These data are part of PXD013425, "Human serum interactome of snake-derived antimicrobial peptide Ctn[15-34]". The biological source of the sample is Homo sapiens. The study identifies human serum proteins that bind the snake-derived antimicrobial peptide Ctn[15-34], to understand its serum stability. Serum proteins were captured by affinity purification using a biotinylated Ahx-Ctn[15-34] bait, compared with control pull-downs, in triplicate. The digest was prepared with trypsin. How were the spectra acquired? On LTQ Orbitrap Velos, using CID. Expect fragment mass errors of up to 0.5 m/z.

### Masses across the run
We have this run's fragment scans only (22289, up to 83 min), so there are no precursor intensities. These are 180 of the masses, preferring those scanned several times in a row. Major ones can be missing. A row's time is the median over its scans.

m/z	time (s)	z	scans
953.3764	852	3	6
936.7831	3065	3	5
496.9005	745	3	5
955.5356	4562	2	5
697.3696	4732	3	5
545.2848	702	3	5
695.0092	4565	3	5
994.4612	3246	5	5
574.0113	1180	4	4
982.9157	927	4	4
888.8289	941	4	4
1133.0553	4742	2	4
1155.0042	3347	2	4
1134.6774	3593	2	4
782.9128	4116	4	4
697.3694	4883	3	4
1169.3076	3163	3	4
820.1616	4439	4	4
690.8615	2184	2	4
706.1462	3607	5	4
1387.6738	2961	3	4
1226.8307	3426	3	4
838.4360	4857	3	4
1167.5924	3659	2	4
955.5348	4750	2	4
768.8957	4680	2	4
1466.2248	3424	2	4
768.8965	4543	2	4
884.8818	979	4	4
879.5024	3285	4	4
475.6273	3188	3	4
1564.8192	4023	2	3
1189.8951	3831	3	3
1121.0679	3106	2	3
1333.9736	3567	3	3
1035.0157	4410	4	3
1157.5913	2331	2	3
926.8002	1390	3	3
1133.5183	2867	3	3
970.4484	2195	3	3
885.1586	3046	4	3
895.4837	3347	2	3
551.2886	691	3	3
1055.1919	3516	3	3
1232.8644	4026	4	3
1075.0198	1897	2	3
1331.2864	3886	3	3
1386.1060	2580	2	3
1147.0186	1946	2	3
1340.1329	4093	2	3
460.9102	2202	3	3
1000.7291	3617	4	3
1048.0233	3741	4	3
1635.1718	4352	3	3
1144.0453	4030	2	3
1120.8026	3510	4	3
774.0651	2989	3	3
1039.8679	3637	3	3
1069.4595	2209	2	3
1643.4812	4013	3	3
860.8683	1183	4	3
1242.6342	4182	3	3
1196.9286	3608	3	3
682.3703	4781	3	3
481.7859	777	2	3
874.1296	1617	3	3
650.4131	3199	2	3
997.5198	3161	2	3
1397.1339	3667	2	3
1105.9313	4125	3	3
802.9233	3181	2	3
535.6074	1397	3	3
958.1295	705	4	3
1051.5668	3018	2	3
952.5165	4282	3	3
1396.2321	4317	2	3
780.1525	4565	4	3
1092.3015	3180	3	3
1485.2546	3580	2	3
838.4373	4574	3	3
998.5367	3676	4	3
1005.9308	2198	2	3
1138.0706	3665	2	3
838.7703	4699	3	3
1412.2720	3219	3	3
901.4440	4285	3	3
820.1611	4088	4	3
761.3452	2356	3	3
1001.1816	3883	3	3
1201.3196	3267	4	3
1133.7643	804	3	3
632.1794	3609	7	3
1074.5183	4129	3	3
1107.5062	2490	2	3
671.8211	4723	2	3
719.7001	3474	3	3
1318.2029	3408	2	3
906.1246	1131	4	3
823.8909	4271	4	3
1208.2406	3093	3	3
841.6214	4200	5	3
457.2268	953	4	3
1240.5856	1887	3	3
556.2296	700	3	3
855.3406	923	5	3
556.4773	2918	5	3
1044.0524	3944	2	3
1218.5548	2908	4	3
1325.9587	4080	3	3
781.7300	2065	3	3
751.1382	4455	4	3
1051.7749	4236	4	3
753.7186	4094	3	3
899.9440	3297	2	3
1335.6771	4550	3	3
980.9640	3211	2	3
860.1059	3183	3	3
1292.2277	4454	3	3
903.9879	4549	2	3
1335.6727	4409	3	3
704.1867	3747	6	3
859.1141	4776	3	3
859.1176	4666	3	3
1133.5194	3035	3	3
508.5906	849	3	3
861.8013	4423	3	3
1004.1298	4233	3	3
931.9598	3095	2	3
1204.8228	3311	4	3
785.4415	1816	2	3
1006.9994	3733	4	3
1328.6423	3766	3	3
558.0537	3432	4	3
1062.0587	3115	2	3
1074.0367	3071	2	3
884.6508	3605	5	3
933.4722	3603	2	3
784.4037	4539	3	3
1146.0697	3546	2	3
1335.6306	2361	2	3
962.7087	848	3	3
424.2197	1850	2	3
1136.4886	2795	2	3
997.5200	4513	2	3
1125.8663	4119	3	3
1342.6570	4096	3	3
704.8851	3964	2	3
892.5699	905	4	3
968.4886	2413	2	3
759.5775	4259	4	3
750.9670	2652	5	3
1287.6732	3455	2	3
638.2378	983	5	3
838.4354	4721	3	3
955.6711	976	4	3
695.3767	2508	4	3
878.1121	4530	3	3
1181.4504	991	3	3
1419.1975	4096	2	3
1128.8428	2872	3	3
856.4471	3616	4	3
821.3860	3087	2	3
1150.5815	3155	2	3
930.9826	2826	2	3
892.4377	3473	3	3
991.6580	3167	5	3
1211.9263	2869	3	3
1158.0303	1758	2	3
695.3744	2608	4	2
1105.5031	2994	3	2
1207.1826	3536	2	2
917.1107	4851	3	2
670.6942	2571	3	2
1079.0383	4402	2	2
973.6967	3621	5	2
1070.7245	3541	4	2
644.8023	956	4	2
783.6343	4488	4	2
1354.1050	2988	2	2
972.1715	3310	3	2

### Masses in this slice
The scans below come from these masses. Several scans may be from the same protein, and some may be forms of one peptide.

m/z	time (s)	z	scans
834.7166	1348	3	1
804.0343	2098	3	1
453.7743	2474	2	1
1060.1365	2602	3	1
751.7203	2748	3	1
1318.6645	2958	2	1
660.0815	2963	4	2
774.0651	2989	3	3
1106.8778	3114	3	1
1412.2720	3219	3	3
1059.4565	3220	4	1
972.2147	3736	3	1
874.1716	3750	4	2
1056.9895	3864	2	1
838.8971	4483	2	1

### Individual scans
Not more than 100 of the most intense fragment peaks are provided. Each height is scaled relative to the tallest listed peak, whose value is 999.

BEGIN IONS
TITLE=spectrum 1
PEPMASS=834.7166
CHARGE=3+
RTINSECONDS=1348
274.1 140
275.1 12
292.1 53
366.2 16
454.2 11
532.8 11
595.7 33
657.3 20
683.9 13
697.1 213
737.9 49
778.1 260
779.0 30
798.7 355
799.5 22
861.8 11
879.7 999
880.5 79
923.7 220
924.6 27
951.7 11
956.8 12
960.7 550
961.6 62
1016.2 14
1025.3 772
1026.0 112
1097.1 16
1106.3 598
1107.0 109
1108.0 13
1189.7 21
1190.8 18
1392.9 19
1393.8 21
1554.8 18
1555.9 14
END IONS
Peak identities: no ion series assigned
Interpretation: not identified

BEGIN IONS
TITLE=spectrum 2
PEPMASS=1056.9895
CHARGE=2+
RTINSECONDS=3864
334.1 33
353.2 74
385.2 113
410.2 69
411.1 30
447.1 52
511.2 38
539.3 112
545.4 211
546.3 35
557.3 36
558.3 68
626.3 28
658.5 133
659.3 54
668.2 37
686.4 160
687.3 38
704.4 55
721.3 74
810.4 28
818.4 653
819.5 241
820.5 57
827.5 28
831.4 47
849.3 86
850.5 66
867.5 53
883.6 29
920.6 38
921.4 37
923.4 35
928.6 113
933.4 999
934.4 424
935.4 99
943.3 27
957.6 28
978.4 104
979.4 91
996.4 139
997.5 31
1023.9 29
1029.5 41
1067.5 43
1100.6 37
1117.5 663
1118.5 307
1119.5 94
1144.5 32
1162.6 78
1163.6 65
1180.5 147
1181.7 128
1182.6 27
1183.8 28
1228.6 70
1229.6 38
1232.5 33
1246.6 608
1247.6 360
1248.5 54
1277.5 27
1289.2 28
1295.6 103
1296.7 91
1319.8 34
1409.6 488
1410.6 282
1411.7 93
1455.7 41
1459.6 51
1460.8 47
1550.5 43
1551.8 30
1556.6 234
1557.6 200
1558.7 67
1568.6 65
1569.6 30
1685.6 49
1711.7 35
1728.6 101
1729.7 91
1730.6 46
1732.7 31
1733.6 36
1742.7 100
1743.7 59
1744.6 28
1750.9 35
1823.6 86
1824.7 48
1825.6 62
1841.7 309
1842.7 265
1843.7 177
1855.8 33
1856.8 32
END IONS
Peak identities:
y3 +IPR 385.2
y4 +C[Carbamidomethyl] 545.4
y5 +L 658.5
y6 +C[Carbamidomethyl] 818.4
y7 +D 933.4
y9 +AL 1117.5
y10 +E 1246.6
y11 +Y 1409.6
y12 +F 1556.6
y13 +E 1685.6
y14 +G 1742.7
y15 +L 1855.8
y15++ 928.6
b5 557.3
b6 +F 704.4
b7 +Y 867.5
b8 +E 996.4
b9 +A 1067.5
b10 +L 1180.5
b11 +D 1295.6
b12 +C[Carbamidomethyl] 1455.7
b13 +L 1568.6
b14 +C[Carbamidomethyl] 1728.6
b15 +I 1841.7
y8-NH3 1029.5
y9-NH3 1100.6
y10-H2O 1228.6
b3-H2O 353.2
b4-H2O 410.2
b5-H2O 539.3
b6-H2O 686.4
b7-H2O 849.3
b8-H2O 978.4
b10-H2O 1162.6
b11-H2O 1277.5
b13-H2O 1550.5
b14-NH3 1711.7
b15-H2O 1823.6
y4 isotope 546.3
y6 isotope 819.5
y7 isotope 934.4
b8 isotope 997.5
y9 isotope 1118.5
y10 isotope 1247.6
b11 isotope 1296.7
y11 isotope 1410.6
y12 isotope 1557.6
b13 isotope 1569.6
b14 isotope 1729.7
y14 isotope 1743.7
b15 isotope 1842.7
y15 isotope 1856.8
Interpretation: EQLGEFYEALDC[Carbamidomethyl]LC[Carbamidomethyl]IPR, probability 99%
Source protein: Alpha-1-acid glycoprotein 2 (ORM2, P19652)

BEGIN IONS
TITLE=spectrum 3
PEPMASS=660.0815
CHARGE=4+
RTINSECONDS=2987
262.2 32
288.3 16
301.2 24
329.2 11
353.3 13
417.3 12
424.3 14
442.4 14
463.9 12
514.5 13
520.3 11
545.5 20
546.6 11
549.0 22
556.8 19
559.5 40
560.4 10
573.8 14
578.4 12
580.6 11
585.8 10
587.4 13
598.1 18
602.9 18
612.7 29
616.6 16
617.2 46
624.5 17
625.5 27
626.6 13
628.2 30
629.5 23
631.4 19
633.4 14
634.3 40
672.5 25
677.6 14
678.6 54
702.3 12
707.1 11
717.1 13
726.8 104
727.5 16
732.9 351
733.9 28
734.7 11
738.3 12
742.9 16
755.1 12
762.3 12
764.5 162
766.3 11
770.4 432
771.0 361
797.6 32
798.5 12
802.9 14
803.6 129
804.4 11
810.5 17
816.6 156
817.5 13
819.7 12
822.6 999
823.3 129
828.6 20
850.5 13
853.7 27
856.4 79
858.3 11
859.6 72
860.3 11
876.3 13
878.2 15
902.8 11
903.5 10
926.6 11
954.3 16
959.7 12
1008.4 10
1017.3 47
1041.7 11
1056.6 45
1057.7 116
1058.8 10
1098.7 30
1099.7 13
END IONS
Peak identities:
y5 559.5
y7 +HT 797.6
y10++ +HWE 625.5
y12++ +KY 771.0
y16++ 1017.3
y16+++ 678.6
y17++ +Y 1098.7
y17+++ 732.9
y18+++ +L 770.4
y19+++ +V 803.6
y20+++ +G 822.6
y17-H2O+++ 726.8
y18-H2O+++ 764.5
y20-H2O+++ 816.6
a4 301.2
y5 isotope 560.4
y7 isotope 798.5
Interpretation: ATGVLYDYVN[Deamidated]KYHWEHTGLTLR, probability 95%
Source protein: Apolipoprotein B-100 (APOB, P04114)

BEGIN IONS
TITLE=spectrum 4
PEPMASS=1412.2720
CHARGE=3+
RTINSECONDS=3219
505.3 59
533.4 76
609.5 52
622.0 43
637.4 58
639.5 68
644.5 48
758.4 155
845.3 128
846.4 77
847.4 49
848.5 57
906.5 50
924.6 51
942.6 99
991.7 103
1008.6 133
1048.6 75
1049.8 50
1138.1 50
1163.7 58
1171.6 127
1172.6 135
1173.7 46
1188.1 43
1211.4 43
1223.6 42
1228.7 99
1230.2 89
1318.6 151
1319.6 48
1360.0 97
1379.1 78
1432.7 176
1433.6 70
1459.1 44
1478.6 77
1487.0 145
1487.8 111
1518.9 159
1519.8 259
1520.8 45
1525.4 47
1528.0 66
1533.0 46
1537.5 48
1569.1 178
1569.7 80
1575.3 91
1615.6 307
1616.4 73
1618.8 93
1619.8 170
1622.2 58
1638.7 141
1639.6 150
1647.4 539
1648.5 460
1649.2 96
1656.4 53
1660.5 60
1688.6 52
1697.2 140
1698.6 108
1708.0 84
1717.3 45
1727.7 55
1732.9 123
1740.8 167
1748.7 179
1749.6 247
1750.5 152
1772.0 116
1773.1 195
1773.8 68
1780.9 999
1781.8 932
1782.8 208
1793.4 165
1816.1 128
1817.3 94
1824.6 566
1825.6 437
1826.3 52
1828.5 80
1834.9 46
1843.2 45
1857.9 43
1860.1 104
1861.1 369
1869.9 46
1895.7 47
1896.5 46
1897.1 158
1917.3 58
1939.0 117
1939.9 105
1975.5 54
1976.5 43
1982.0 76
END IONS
Peak identities:
y5 533.4
y7 +PQ 758.4
y8 +S 845.3
y9 +Y 1008.6
y10 +Y 1171.6
y11 +F 1318.6
y12 +N 1432.7
y13 +W 1618.8
y17++ 1048.6
y19++ +DD 1163.7
y25++ 1518.9
y28++ +GTV 1647.4
y32++ 1824.6
y33++ +A 1860.1
b11 942.6
b28++ 1459.1
y31++ or b19 1780.9
y35++ or b36++ 1939.0
y8 isotope 846.4
y11 isotope 1319.6
y12 isotope 1433.6
Interpretation: GISTSAASPAVGTVGM[Oxidation]DM[Oxidation]DEDDDFSKWNFYYSPQSSPDK, probability 85%
Source protein: Apolipoprotein B-100 (APOB, P04114)

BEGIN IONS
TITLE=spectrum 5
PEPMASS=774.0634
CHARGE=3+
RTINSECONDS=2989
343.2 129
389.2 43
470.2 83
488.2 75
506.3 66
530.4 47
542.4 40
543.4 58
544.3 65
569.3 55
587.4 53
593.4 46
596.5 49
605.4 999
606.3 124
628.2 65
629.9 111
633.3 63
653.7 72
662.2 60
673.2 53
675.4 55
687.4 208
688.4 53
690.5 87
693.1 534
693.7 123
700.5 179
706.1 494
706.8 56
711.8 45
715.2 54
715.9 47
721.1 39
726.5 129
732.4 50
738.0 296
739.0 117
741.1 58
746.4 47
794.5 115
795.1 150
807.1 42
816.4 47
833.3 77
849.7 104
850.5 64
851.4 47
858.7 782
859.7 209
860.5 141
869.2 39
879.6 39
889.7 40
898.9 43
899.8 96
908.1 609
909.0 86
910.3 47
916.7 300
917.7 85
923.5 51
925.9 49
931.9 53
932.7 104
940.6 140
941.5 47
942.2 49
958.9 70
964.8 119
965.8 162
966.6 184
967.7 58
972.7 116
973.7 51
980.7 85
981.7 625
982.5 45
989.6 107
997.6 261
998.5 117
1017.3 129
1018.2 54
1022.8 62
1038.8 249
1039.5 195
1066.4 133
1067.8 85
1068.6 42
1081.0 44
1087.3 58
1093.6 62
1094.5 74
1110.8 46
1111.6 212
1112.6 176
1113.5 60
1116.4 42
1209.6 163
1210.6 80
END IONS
Peak identities:
y3 +PVK 343.2
y5 +SI 543.4
y6 +F 690.5
y8 +YS 940.6
y11 +PN[Deamidated]G 1209.6
y13++ +KN 726.5
y15++ +YT 858.7
y16++ +V 908.1
y17++ +F 981.7
y18++ +A 1017.3
y19++ +T 1067.8
b5 506.3
b10 1111.6
b18++ 989.6
y8-NH3 923.5
b6-H2O 587.4
b10-H2O 1093.6
b6 or y11++ 605.4
y9 or b9 997.6
y8 isotope 941.5
y11 isotope 1210.6
Interpretation: VSTAFVYTKNPN[Deamidated]GYSFSIPVK, probability 85%
Source protein: Apolipoprotein B-100 (APOB, P04114)

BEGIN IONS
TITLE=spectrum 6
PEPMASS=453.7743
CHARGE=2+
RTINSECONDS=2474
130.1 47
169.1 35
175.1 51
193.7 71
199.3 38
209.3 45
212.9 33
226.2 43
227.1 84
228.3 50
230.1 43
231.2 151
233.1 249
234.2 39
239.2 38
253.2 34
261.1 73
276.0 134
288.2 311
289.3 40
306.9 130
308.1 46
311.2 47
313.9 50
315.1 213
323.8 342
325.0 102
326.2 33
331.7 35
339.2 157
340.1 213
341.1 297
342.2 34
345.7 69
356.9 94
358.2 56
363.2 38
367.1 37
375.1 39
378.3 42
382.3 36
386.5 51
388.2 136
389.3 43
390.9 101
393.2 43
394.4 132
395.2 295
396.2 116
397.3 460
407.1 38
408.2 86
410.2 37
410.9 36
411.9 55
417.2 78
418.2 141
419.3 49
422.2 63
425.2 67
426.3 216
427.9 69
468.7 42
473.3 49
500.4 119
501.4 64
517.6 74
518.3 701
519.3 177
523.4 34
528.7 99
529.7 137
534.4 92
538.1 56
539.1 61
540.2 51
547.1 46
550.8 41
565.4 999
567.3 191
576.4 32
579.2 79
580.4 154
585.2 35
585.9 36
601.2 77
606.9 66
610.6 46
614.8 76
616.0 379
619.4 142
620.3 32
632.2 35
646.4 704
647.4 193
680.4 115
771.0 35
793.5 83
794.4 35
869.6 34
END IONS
Peak identities:
y1 +R 175.1
y2 +L 288.2
y3 +E 417.2
y4 +T 518.3
y5 +K 646.4
y5++ 323.8
y6 +F 793.5
y6++ 397.3
b2 +IF 261.1
b5 +KTE 619.4
b4-NH3 473.3
a2 233.1
y4 isotope 519.3
b5 isotope 620.3
y5 isotope 647.4
y6 isotope 794.4
Interpretation: IFKTELR, probability 99%
Source protein: Apolipoprotein B-100 (APOB, P04114)

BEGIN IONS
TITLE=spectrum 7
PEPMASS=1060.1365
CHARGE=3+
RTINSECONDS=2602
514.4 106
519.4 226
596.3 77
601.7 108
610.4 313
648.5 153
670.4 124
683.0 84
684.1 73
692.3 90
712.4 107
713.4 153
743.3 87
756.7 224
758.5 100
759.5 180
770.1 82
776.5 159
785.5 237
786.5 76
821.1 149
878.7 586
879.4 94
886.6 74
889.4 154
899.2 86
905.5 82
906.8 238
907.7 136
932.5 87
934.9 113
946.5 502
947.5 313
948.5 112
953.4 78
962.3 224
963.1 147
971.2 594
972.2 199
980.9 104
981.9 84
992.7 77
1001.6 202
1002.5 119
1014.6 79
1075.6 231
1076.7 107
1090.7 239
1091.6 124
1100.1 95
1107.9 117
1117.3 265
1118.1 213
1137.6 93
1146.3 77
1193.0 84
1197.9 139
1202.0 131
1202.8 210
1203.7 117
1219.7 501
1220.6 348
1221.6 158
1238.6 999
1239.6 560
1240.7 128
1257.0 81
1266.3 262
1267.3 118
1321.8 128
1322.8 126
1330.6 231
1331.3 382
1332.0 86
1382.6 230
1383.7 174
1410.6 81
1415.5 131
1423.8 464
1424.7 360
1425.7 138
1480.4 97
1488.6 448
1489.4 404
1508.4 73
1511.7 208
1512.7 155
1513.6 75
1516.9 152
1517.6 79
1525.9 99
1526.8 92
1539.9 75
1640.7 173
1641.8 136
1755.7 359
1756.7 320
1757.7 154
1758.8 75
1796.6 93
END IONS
Peak identities:
y4 519.4
y5 +E 648.5
y6 +Q 776.5
y8 +GL 946.5
y9 +E 1075.6
y10 +Y 1238.6
y12 +GK 1423.8
y12++ 712.4
y13++ +D 770.1
y15++ +EE 899.2
y16++ +Y 980.9
y20++ 1197.9
b5 514.4
b6 +R 670.4
b7 +D 785.5
b8 +F 932.5
b10 +SA 1090.7
b11 +E 1219.7
b11++ 610.4
b12 +Y 1382.6
b13 +E 1511.7
b13++ 756.7
b14 +E 1640.7
b14++ 821.1
b15 +D 1755.7
b15++ 878.7
b16++ +G 906.8
b17++ +K 971.2
b19++ +YE 1117.3
b21++ +GL 1202.0
b22++ +Q 1266.3
b23++ +E 1330.6
b25++ +WE 1488.6
b25+++ 992.7
b26++ +G 1516.9
y6-NH3 759.5
b23-H2O++ 1321.8
y7 or y22+++ 889.4
b7 isotope 786.5
y8 isotope 947.5
y9 isotope 1076.7
b10 isotope 1091.6
b11 isotope 1220.6
y10 isotope 1239.6
b12 isotope 1383.7
y12 isotope 1424.7
b13 isotope 1512.7
b14 isotope 1641.8
b15 isotope 1756.7
Interpretation: GTFAHRDFSAEYEEDGKYEGLQEWEGK, probability 99%
Source protein: Apolipoprotein B-100 (APOB, P04114)

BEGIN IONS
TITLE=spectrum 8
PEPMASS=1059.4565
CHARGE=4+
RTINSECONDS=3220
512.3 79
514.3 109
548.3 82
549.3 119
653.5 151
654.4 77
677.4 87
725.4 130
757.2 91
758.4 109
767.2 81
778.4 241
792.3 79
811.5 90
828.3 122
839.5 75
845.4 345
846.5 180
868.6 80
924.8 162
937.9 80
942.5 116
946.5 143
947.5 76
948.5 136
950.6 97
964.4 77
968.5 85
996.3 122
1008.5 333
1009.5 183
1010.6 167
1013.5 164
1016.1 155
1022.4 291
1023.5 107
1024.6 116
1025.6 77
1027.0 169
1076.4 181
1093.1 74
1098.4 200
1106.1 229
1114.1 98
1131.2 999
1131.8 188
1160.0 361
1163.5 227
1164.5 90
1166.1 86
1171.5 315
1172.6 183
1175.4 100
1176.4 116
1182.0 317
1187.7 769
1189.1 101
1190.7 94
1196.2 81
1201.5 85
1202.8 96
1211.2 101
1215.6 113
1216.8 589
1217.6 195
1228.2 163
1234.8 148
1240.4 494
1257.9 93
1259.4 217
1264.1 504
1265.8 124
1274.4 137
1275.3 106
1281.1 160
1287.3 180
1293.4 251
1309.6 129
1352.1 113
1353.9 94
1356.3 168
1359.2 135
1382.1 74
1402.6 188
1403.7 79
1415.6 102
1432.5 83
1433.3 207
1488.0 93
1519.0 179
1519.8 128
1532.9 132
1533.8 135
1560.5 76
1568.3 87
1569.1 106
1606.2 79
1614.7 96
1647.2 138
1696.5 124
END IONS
Same neutral mass as scan 4, at another charge and at about the same time. Recurring here: scan 4's b11, y7, y8, y9, y10, y12, y19++ and y28++.
Peak identities:
y7 758.4
y8 +S 845.4
y9 +Y 1008.5
y10 +Y 1171.5
y12 +NF 1432.5
y18++ 1106.1
y19++ +D 1163.5
y20++ +E 1228.2
y22++ +M[Oxidation]D 1359.2
y26++ 1568.3
y28++ +GT 1647.2
y31+++ +PAV 1187.7
y32+++ +S 1216.8
y33+++ +A 1240.4
y34+++ +A 1264.1
b11 942.5
b24++ 1201.5
b29++ 1532.9
y8-NH3 828.3
y12-NH3 1415.6
y8 isotope 846.5
y9 isotope 1009.5
y10 isotope 1172.6
Interpretation: GISTSAASPAVGTVGM[Oxidation]DM[Oxidation]DEDDDFSKWNFYYSPQSSPDK, probability 90%
Source protein: Apolipoprotein B-100 (APOB, P04114)

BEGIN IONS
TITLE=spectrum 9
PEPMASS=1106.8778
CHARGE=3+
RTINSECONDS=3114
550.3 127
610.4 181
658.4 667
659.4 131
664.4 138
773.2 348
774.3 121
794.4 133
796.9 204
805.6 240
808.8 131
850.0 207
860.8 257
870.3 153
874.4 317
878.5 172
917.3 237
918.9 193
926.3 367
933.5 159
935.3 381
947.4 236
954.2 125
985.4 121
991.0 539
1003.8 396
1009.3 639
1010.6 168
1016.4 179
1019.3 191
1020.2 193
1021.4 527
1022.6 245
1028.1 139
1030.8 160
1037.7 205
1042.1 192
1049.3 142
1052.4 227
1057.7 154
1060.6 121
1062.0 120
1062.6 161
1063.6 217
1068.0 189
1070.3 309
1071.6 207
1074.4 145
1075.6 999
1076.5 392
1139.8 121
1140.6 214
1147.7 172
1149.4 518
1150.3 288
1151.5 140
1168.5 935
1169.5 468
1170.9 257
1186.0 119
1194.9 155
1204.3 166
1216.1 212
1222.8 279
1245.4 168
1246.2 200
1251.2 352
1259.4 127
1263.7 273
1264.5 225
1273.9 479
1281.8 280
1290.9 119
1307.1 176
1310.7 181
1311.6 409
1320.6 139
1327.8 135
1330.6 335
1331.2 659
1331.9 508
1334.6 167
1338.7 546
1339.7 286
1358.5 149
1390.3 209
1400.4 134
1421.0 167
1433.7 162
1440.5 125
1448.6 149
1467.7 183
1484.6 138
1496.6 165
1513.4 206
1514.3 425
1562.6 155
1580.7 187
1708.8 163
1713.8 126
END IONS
Peak identities:
y6 658.4
y7 +N[Deamidated] 773.2
y8 +T 874.4
y9 +F 1021.4
y10 +F 1168.5
y11 +L 1281.8
y12 +G 1338.7
y13 +E 1467.7
y14 +L 1580.7
y15 +Q 1708.8
b8 1016.4
b13++ 805.6
b15++ +QL 926.3
b17++ +EG 1019.3
b18++ +L 1075.6
b19++ +F 1149.4
b20++ +F 1222.8
b22++ +TN[Deamidated] 1330.6
y12-H2O 1320.6
y22++ or y11-H2O 1263.7
y6 isotope 659.4
y9 isotope 1022.6
y10 isotope 1169.5
y12 isotope 1339.7
Interpretation: IYSLWEHSTKNHLQLEGLFFTN[Deamidated]GEHTSK via the M+1 peak, probability 85%
Source protein: Apolipoprotein B-100 (APOB, P04114)

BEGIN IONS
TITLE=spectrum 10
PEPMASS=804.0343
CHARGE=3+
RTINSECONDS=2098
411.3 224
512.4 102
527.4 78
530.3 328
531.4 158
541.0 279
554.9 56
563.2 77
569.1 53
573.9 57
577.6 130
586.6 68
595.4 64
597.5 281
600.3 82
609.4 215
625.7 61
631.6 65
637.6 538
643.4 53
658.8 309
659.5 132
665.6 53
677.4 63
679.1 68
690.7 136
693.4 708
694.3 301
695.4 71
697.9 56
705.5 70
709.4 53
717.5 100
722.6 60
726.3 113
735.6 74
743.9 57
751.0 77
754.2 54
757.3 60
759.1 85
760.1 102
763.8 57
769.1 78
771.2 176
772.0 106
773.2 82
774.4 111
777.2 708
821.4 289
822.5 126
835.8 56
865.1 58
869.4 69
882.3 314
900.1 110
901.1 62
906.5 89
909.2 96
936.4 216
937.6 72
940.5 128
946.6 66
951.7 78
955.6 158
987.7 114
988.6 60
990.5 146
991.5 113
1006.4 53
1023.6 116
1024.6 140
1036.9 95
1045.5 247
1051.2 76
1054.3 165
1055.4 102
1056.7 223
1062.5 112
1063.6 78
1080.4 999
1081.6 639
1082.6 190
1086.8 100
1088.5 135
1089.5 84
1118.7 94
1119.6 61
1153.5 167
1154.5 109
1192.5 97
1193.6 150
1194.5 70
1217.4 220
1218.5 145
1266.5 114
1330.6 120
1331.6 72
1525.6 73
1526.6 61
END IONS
Peak identities:
y4 530.3
y5 +Y 693.4
y6 +K 821.4
y6++ 411.3
y7 +D 936.4
y8 +S 1023.6
y9 +G 1080.4
y10 +I 1193.6
y10++ 597.5
y13++ +ANY 771.2
y14++ +E 835.8
y16++ +M[Oxidation]R 987.7
y16+++ 658.8
y18++ +SD 1088.5
b7 869.4
b9 +AN 1054.3
b10 +Y 1217.4
b10++ 609.4
b11 +I 1330.6
b19++ 1118.7
y8-NH3 1006.4
b10-H2O++ 600.3
y6 isotope 822.5
y7 isotope 937.6
b9 isotope 1055.4
y9 isotope 1081.6
y10 isotope 1194.5
b10 isotope 1218.5
b11 isotope 1331.6
Interpretation: AYSDM[Oxidation]REANYIGSDKYFHAR, probability 99%
Source protein: Serum amyloid A-2 protein (SAA2, P0DJI9) (or a close relative)

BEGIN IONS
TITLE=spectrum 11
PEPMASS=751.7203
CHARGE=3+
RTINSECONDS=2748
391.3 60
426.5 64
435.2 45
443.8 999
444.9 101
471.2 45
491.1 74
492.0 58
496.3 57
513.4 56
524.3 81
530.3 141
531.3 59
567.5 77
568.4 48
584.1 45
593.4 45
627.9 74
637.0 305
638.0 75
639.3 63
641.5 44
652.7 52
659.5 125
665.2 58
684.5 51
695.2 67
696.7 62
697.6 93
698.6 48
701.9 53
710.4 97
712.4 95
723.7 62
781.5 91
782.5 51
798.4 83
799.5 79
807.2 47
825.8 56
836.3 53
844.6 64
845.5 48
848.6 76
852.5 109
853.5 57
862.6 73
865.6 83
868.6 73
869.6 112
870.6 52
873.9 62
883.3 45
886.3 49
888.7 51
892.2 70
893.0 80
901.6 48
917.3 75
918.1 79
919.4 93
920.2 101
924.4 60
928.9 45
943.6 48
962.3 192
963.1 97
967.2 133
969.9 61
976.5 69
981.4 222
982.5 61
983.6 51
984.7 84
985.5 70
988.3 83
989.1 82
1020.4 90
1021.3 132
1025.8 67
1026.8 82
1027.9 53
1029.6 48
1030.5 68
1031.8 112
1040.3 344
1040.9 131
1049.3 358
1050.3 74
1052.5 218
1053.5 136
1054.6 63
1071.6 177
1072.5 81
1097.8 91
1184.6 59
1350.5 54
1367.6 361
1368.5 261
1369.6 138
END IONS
Peak identities:
y4 530.3
y5 +E 659.5
y7++ +AR 443.8
y17++ 943.6
y19++ +PG 1020.4
y20++ +G 1049.3
b6 496.3
b11 1052.5
b14 +ISN[Deamidated] 1367.6
b14++ 684.5
b18++ 919.4
b20++ +IQ 1040.3
y9-NH3 1071.6
b19-H2O++ 967.2
b16++ or y6-NH3 798.4
y4 isotope 531.3
b11 isotope 1053.5
y9-NH3 isotope 1072.5
b14 isotope 1368.5
Interpretation: RGPGGAWAAEVISN[Deamidated]ARENIQR, probability 90%
Source protein: Serum amyloid A-2 protein (SAA2, P0DJI9)

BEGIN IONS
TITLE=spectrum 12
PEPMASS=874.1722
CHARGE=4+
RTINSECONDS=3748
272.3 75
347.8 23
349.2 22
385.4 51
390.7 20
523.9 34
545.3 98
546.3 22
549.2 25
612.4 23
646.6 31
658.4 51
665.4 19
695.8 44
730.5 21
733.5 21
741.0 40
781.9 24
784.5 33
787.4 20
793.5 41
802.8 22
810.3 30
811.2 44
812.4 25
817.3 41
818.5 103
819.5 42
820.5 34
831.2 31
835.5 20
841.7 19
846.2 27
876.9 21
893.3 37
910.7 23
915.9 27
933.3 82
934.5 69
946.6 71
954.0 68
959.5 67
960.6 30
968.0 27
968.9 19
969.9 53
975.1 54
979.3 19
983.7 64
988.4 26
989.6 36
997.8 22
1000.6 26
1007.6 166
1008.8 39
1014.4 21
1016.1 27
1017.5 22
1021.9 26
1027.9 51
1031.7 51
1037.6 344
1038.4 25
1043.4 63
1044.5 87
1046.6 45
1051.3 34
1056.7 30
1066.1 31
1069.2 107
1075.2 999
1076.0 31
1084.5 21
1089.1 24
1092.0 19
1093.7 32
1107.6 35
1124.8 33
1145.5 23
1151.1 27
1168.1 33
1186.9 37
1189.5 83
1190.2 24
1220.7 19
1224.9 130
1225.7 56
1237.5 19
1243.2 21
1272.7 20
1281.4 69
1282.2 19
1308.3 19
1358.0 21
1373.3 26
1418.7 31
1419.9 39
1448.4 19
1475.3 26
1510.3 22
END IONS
Against scan 2, the neutral mass is about 1380.70 Da heavier. The peaks in common include scan 2's y3, y4, y5 and y6.
Peak identities:
y2 +PR 272.3
y3 +I 385.4
y4 +C[Carbamidomethyl] 545.3
y5 +L 658.4
y6 +C[Carbamidomethyl] 818.5
y8 +LD 1046.6
b20++ 1189.5
b21++ +A 1224.9
b24++ +LDC[Carbamidomethyl] 1418.7
b25++ +L 1475.3
b26+++ +C[Carbamidomethyl] 1037.6
b27+++ +I 1075.2
y7 or y23+++ 933.3
b27-H2O+++ or b27-NH3+++ 1069.2
y4 isotope 546.3
y6 isotope 819.5
Interpretation: LSFYADKPETTKEQLGEFYEALDC[Carbamidomethyl]LC[Carbamidomethyl]IPR, probability 99%
Source protein: Alpha-1-acid glycoprotein 2 (ORM2, P19652)

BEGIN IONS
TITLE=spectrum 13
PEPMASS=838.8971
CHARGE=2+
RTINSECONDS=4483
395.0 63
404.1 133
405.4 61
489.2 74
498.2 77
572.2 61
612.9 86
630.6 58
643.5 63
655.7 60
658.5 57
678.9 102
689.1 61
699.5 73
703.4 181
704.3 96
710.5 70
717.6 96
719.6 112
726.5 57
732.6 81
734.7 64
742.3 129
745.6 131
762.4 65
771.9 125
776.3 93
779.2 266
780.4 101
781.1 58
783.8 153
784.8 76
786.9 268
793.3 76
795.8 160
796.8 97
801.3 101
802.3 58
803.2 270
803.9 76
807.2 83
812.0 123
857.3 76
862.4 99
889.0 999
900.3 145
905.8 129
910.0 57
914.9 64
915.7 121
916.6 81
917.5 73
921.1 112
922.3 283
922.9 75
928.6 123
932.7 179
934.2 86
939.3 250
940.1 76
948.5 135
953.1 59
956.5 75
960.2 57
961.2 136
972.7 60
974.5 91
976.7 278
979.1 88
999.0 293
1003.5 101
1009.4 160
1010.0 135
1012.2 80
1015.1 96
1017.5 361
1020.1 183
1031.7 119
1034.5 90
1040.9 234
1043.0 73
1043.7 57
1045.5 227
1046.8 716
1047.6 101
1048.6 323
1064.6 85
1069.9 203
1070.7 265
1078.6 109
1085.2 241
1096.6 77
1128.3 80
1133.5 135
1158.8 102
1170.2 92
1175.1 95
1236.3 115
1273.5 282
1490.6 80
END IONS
Peak identities: no ion series assigned
Interpretation: no reliable match

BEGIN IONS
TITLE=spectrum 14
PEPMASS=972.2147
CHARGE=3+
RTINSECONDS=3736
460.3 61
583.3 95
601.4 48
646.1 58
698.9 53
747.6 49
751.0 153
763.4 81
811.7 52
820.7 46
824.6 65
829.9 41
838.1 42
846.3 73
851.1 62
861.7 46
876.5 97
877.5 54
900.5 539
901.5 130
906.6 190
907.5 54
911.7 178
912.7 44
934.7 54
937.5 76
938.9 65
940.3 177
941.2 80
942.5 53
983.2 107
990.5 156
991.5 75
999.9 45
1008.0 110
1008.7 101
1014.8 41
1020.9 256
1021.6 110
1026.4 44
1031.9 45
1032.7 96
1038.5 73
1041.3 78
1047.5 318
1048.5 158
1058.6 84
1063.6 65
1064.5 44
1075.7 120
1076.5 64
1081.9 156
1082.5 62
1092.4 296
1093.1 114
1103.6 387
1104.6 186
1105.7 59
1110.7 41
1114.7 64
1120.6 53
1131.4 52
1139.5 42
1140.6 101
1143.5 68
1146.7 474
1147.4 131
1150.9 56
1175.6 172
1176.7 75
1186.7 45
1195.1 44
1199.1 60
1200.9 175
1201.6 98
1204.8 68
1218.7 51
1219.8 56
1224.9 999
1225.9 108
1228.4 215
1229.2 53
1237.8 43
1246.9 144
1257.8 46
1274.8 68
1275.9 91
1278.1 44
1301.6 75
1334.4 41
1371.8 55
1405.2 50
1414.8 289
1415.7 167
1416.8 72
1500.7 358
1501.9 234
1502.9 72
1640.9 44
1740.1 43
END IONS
Peak identities:
y4 460.3
y8 900.5
y9 +F 1047.5
y10 +K 1175.6
y11 +V 1274.8
y13 +PE 1500.7
y13++ 751.0
y16++ +PTL 906.6
b7 763.4
b8 +L 876.5
b9 +N 990.5
b10 +L 1103.6
b12 +PT 1301.6
b13 +L 1414.8
b15 +PE 1640.9
b16 +V 1740.1
b18++ +KF 1008.0
b22++ 1228.4
b24++ +VL 1334.4
b8 isotope 877.5
y8 isotope 901.5
b9 isotope 991.5
y9 isotope 1048.5
b10 isotope 1104.6
b13 isotope 1415.7
y13 isotope 1501.9
Interpretation: LRTSSFALNLPTLPEVKFPEVDVLTK, probability 99%
Source protein: Apolipoprotein B-100 (APOB, P04114)

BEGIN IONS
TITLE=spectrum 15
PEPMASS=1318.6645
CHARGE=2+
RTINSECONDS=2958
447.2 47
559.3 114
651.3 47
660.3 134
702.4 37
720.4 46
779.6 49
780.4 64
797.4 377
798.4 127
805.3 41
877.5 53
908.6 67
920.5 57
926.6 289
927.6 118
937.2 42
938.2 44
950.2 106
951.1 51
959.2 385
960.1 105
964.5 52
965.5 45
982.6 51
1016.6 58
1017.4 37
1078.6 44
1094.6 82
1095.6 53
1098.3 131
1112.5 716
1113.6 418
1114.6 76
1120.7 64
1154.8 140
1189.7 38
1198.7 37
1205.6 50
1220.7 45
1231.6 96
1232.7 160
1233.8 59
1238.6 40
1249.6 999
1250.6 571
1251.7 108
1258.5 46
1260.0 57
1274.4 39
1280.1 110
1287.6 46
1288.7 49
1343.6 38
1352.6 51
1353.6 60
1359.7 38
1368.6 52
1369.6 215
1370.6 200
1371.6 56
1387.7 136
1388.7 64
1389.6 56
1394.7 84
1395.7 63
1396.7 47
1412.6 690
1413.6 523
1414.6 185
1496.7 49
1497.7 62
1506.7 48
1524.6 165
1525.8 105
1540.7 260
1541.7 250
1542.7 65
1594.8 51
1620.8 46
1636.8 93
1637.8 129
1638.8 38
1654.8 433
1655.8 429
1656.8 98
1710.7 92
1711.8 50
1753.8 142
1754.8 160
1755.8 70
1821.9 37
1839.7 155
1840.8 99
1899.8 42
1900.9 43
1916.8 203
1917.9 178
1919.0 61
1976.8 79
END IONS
Compared with scan 3, the neutral mass is about 0.98 Da lighter. Recurring here: scan 3's y5, y7 and y17++.
Peak identities:
y5 559.3
y6 +T 660.3
y7 +H 797.4
y8 +E 926.6
y9 +W 1112.5
y10 +H 1249.6
y11 +Y 1412.6
y12 +K 1540.7
y13 +N 1654.8
y14 +V 1753.8
y14++ 877.5
y15 +Y 1916.8
y15++ 959.2
y17++ +YD 1098.3
y18++ +L 1154.8
y20++ +GV 1232.7
b7 720.4
b12 1387.7
b13 +H 1524.6
b14 +W 1710.7
b15 +E 1839.7
b16 +H 1976.8
y7-NH3 780.4
y9-H2O 1094.6
y13-H2O 1636.8
y13-NH3 1637.8
y15-NH3 1899.8
b7-H2O 702.4
b9-H2O 964.5
b10-H2O 1078.6
b12-H2O 1369.6
b13-H2O 1506.7
b15-H2O 1821.9
a12 1359.7
a13 1496.7
y10-H2O or b21++ 1231.6
y7 isotope 798.4
y8 isotope 927.6
y9-H2O isotope 1095.6
y9 isotope 1113.6
y10 isotope 1250.6
b12 isotope 1388.7
y11 isotope 1413.6
b13 isotope 1525.8
y12 isotope 1541.7
y13-NH3 isotope 1638.8
y13 isotope 1655.8
b14 isotope 1711.8
y14 isotope 1754.8
b15 isotope 1840.8
y15-NH3 isotope 1900.9
y15 isotope 1917.9
Interpretation: ATGVLYDYVNKYHWEHTGLTLR, probability 99%
Source protein: Apolipoprotein B-100 (APOB, P04114)

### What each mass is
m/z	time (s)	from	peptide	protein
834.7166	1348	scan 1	unknown	-
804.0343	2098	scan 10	AYSDM[Oxidation]REANYIGSDKYFHAR	SAA2 (or a close relative)
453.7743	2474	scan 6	IFKTELR	APOB
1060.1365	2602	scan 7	GTFAHRDFSAEYEEDGKYEGLQEWEGK	APOB
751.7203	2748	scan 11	RGPGGAWAAEVISN[Deamidated]ARENIQR	SAA2
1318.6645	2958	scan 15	ATGVLYDYVNKYHWEHTGLTLR	APOB
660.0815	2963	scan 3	ATGVLYDYVN[Deamidated]KYHWEHTGLTLR	APOB
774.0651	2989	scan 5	VSTAFVYTKNPN[Deamidated]GYSFSIPVK	APOB
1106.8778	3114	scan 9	IYSLWEHSTKNHLQLEGLFFTN[Deamidated]GEHTSK via the M+1 peak	APOB
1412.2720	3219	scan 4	GISTSAASPAVGTVGM[Oxidation]DM[Oxidation]DEDDDFSKWNFYYSPQSSPDK	APOB
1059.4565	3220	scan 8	GISTSAASPAVGTVGM[Oxidation]DM[Oxidation]DEDDDFSKWNFYYSPQSSPDK	APOB
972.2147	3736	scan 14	LRTSSFALNLPTLPEVKFPEVDVLTK	APOB
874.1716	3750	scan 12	LSFYADKPETTKEQLGEFYEALDC[Carbamidomethyl]LC[Carbamidomethyl]IPR	ORM2
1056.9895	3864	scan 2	EQLGEFYEALDC[Carbamidomethyl]LC[Carbamidomethyl]IPR	ORM2
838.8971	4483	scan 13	unknown	-

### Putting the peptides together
- Scans 2 and 12: 2 peptides of Alpha-1-acid glycoprotein 2 (ORM2, P19652). These scans cover residues 142-170 of its 201 residues.
- Scans 3, 4, 5, 6, 7, 8, 9, 14 and 15: 7 peptides of Apolipoprotein B-100 (APOB, P04114). These scans cover residues 3559-3586, 3704-3724, 3774-3799, 3947-3973, 3996-4034, 4038-4044 and 4077-4098 of its 4563 residues.
- Scans 10 and 11: 2 peptides of Serum amyloid A-2 protein (SAA2, P0DJI9). These scans cover residues 38-57 and 65-85 of its 122 residues. 1 of the peptides could also come from a close relative.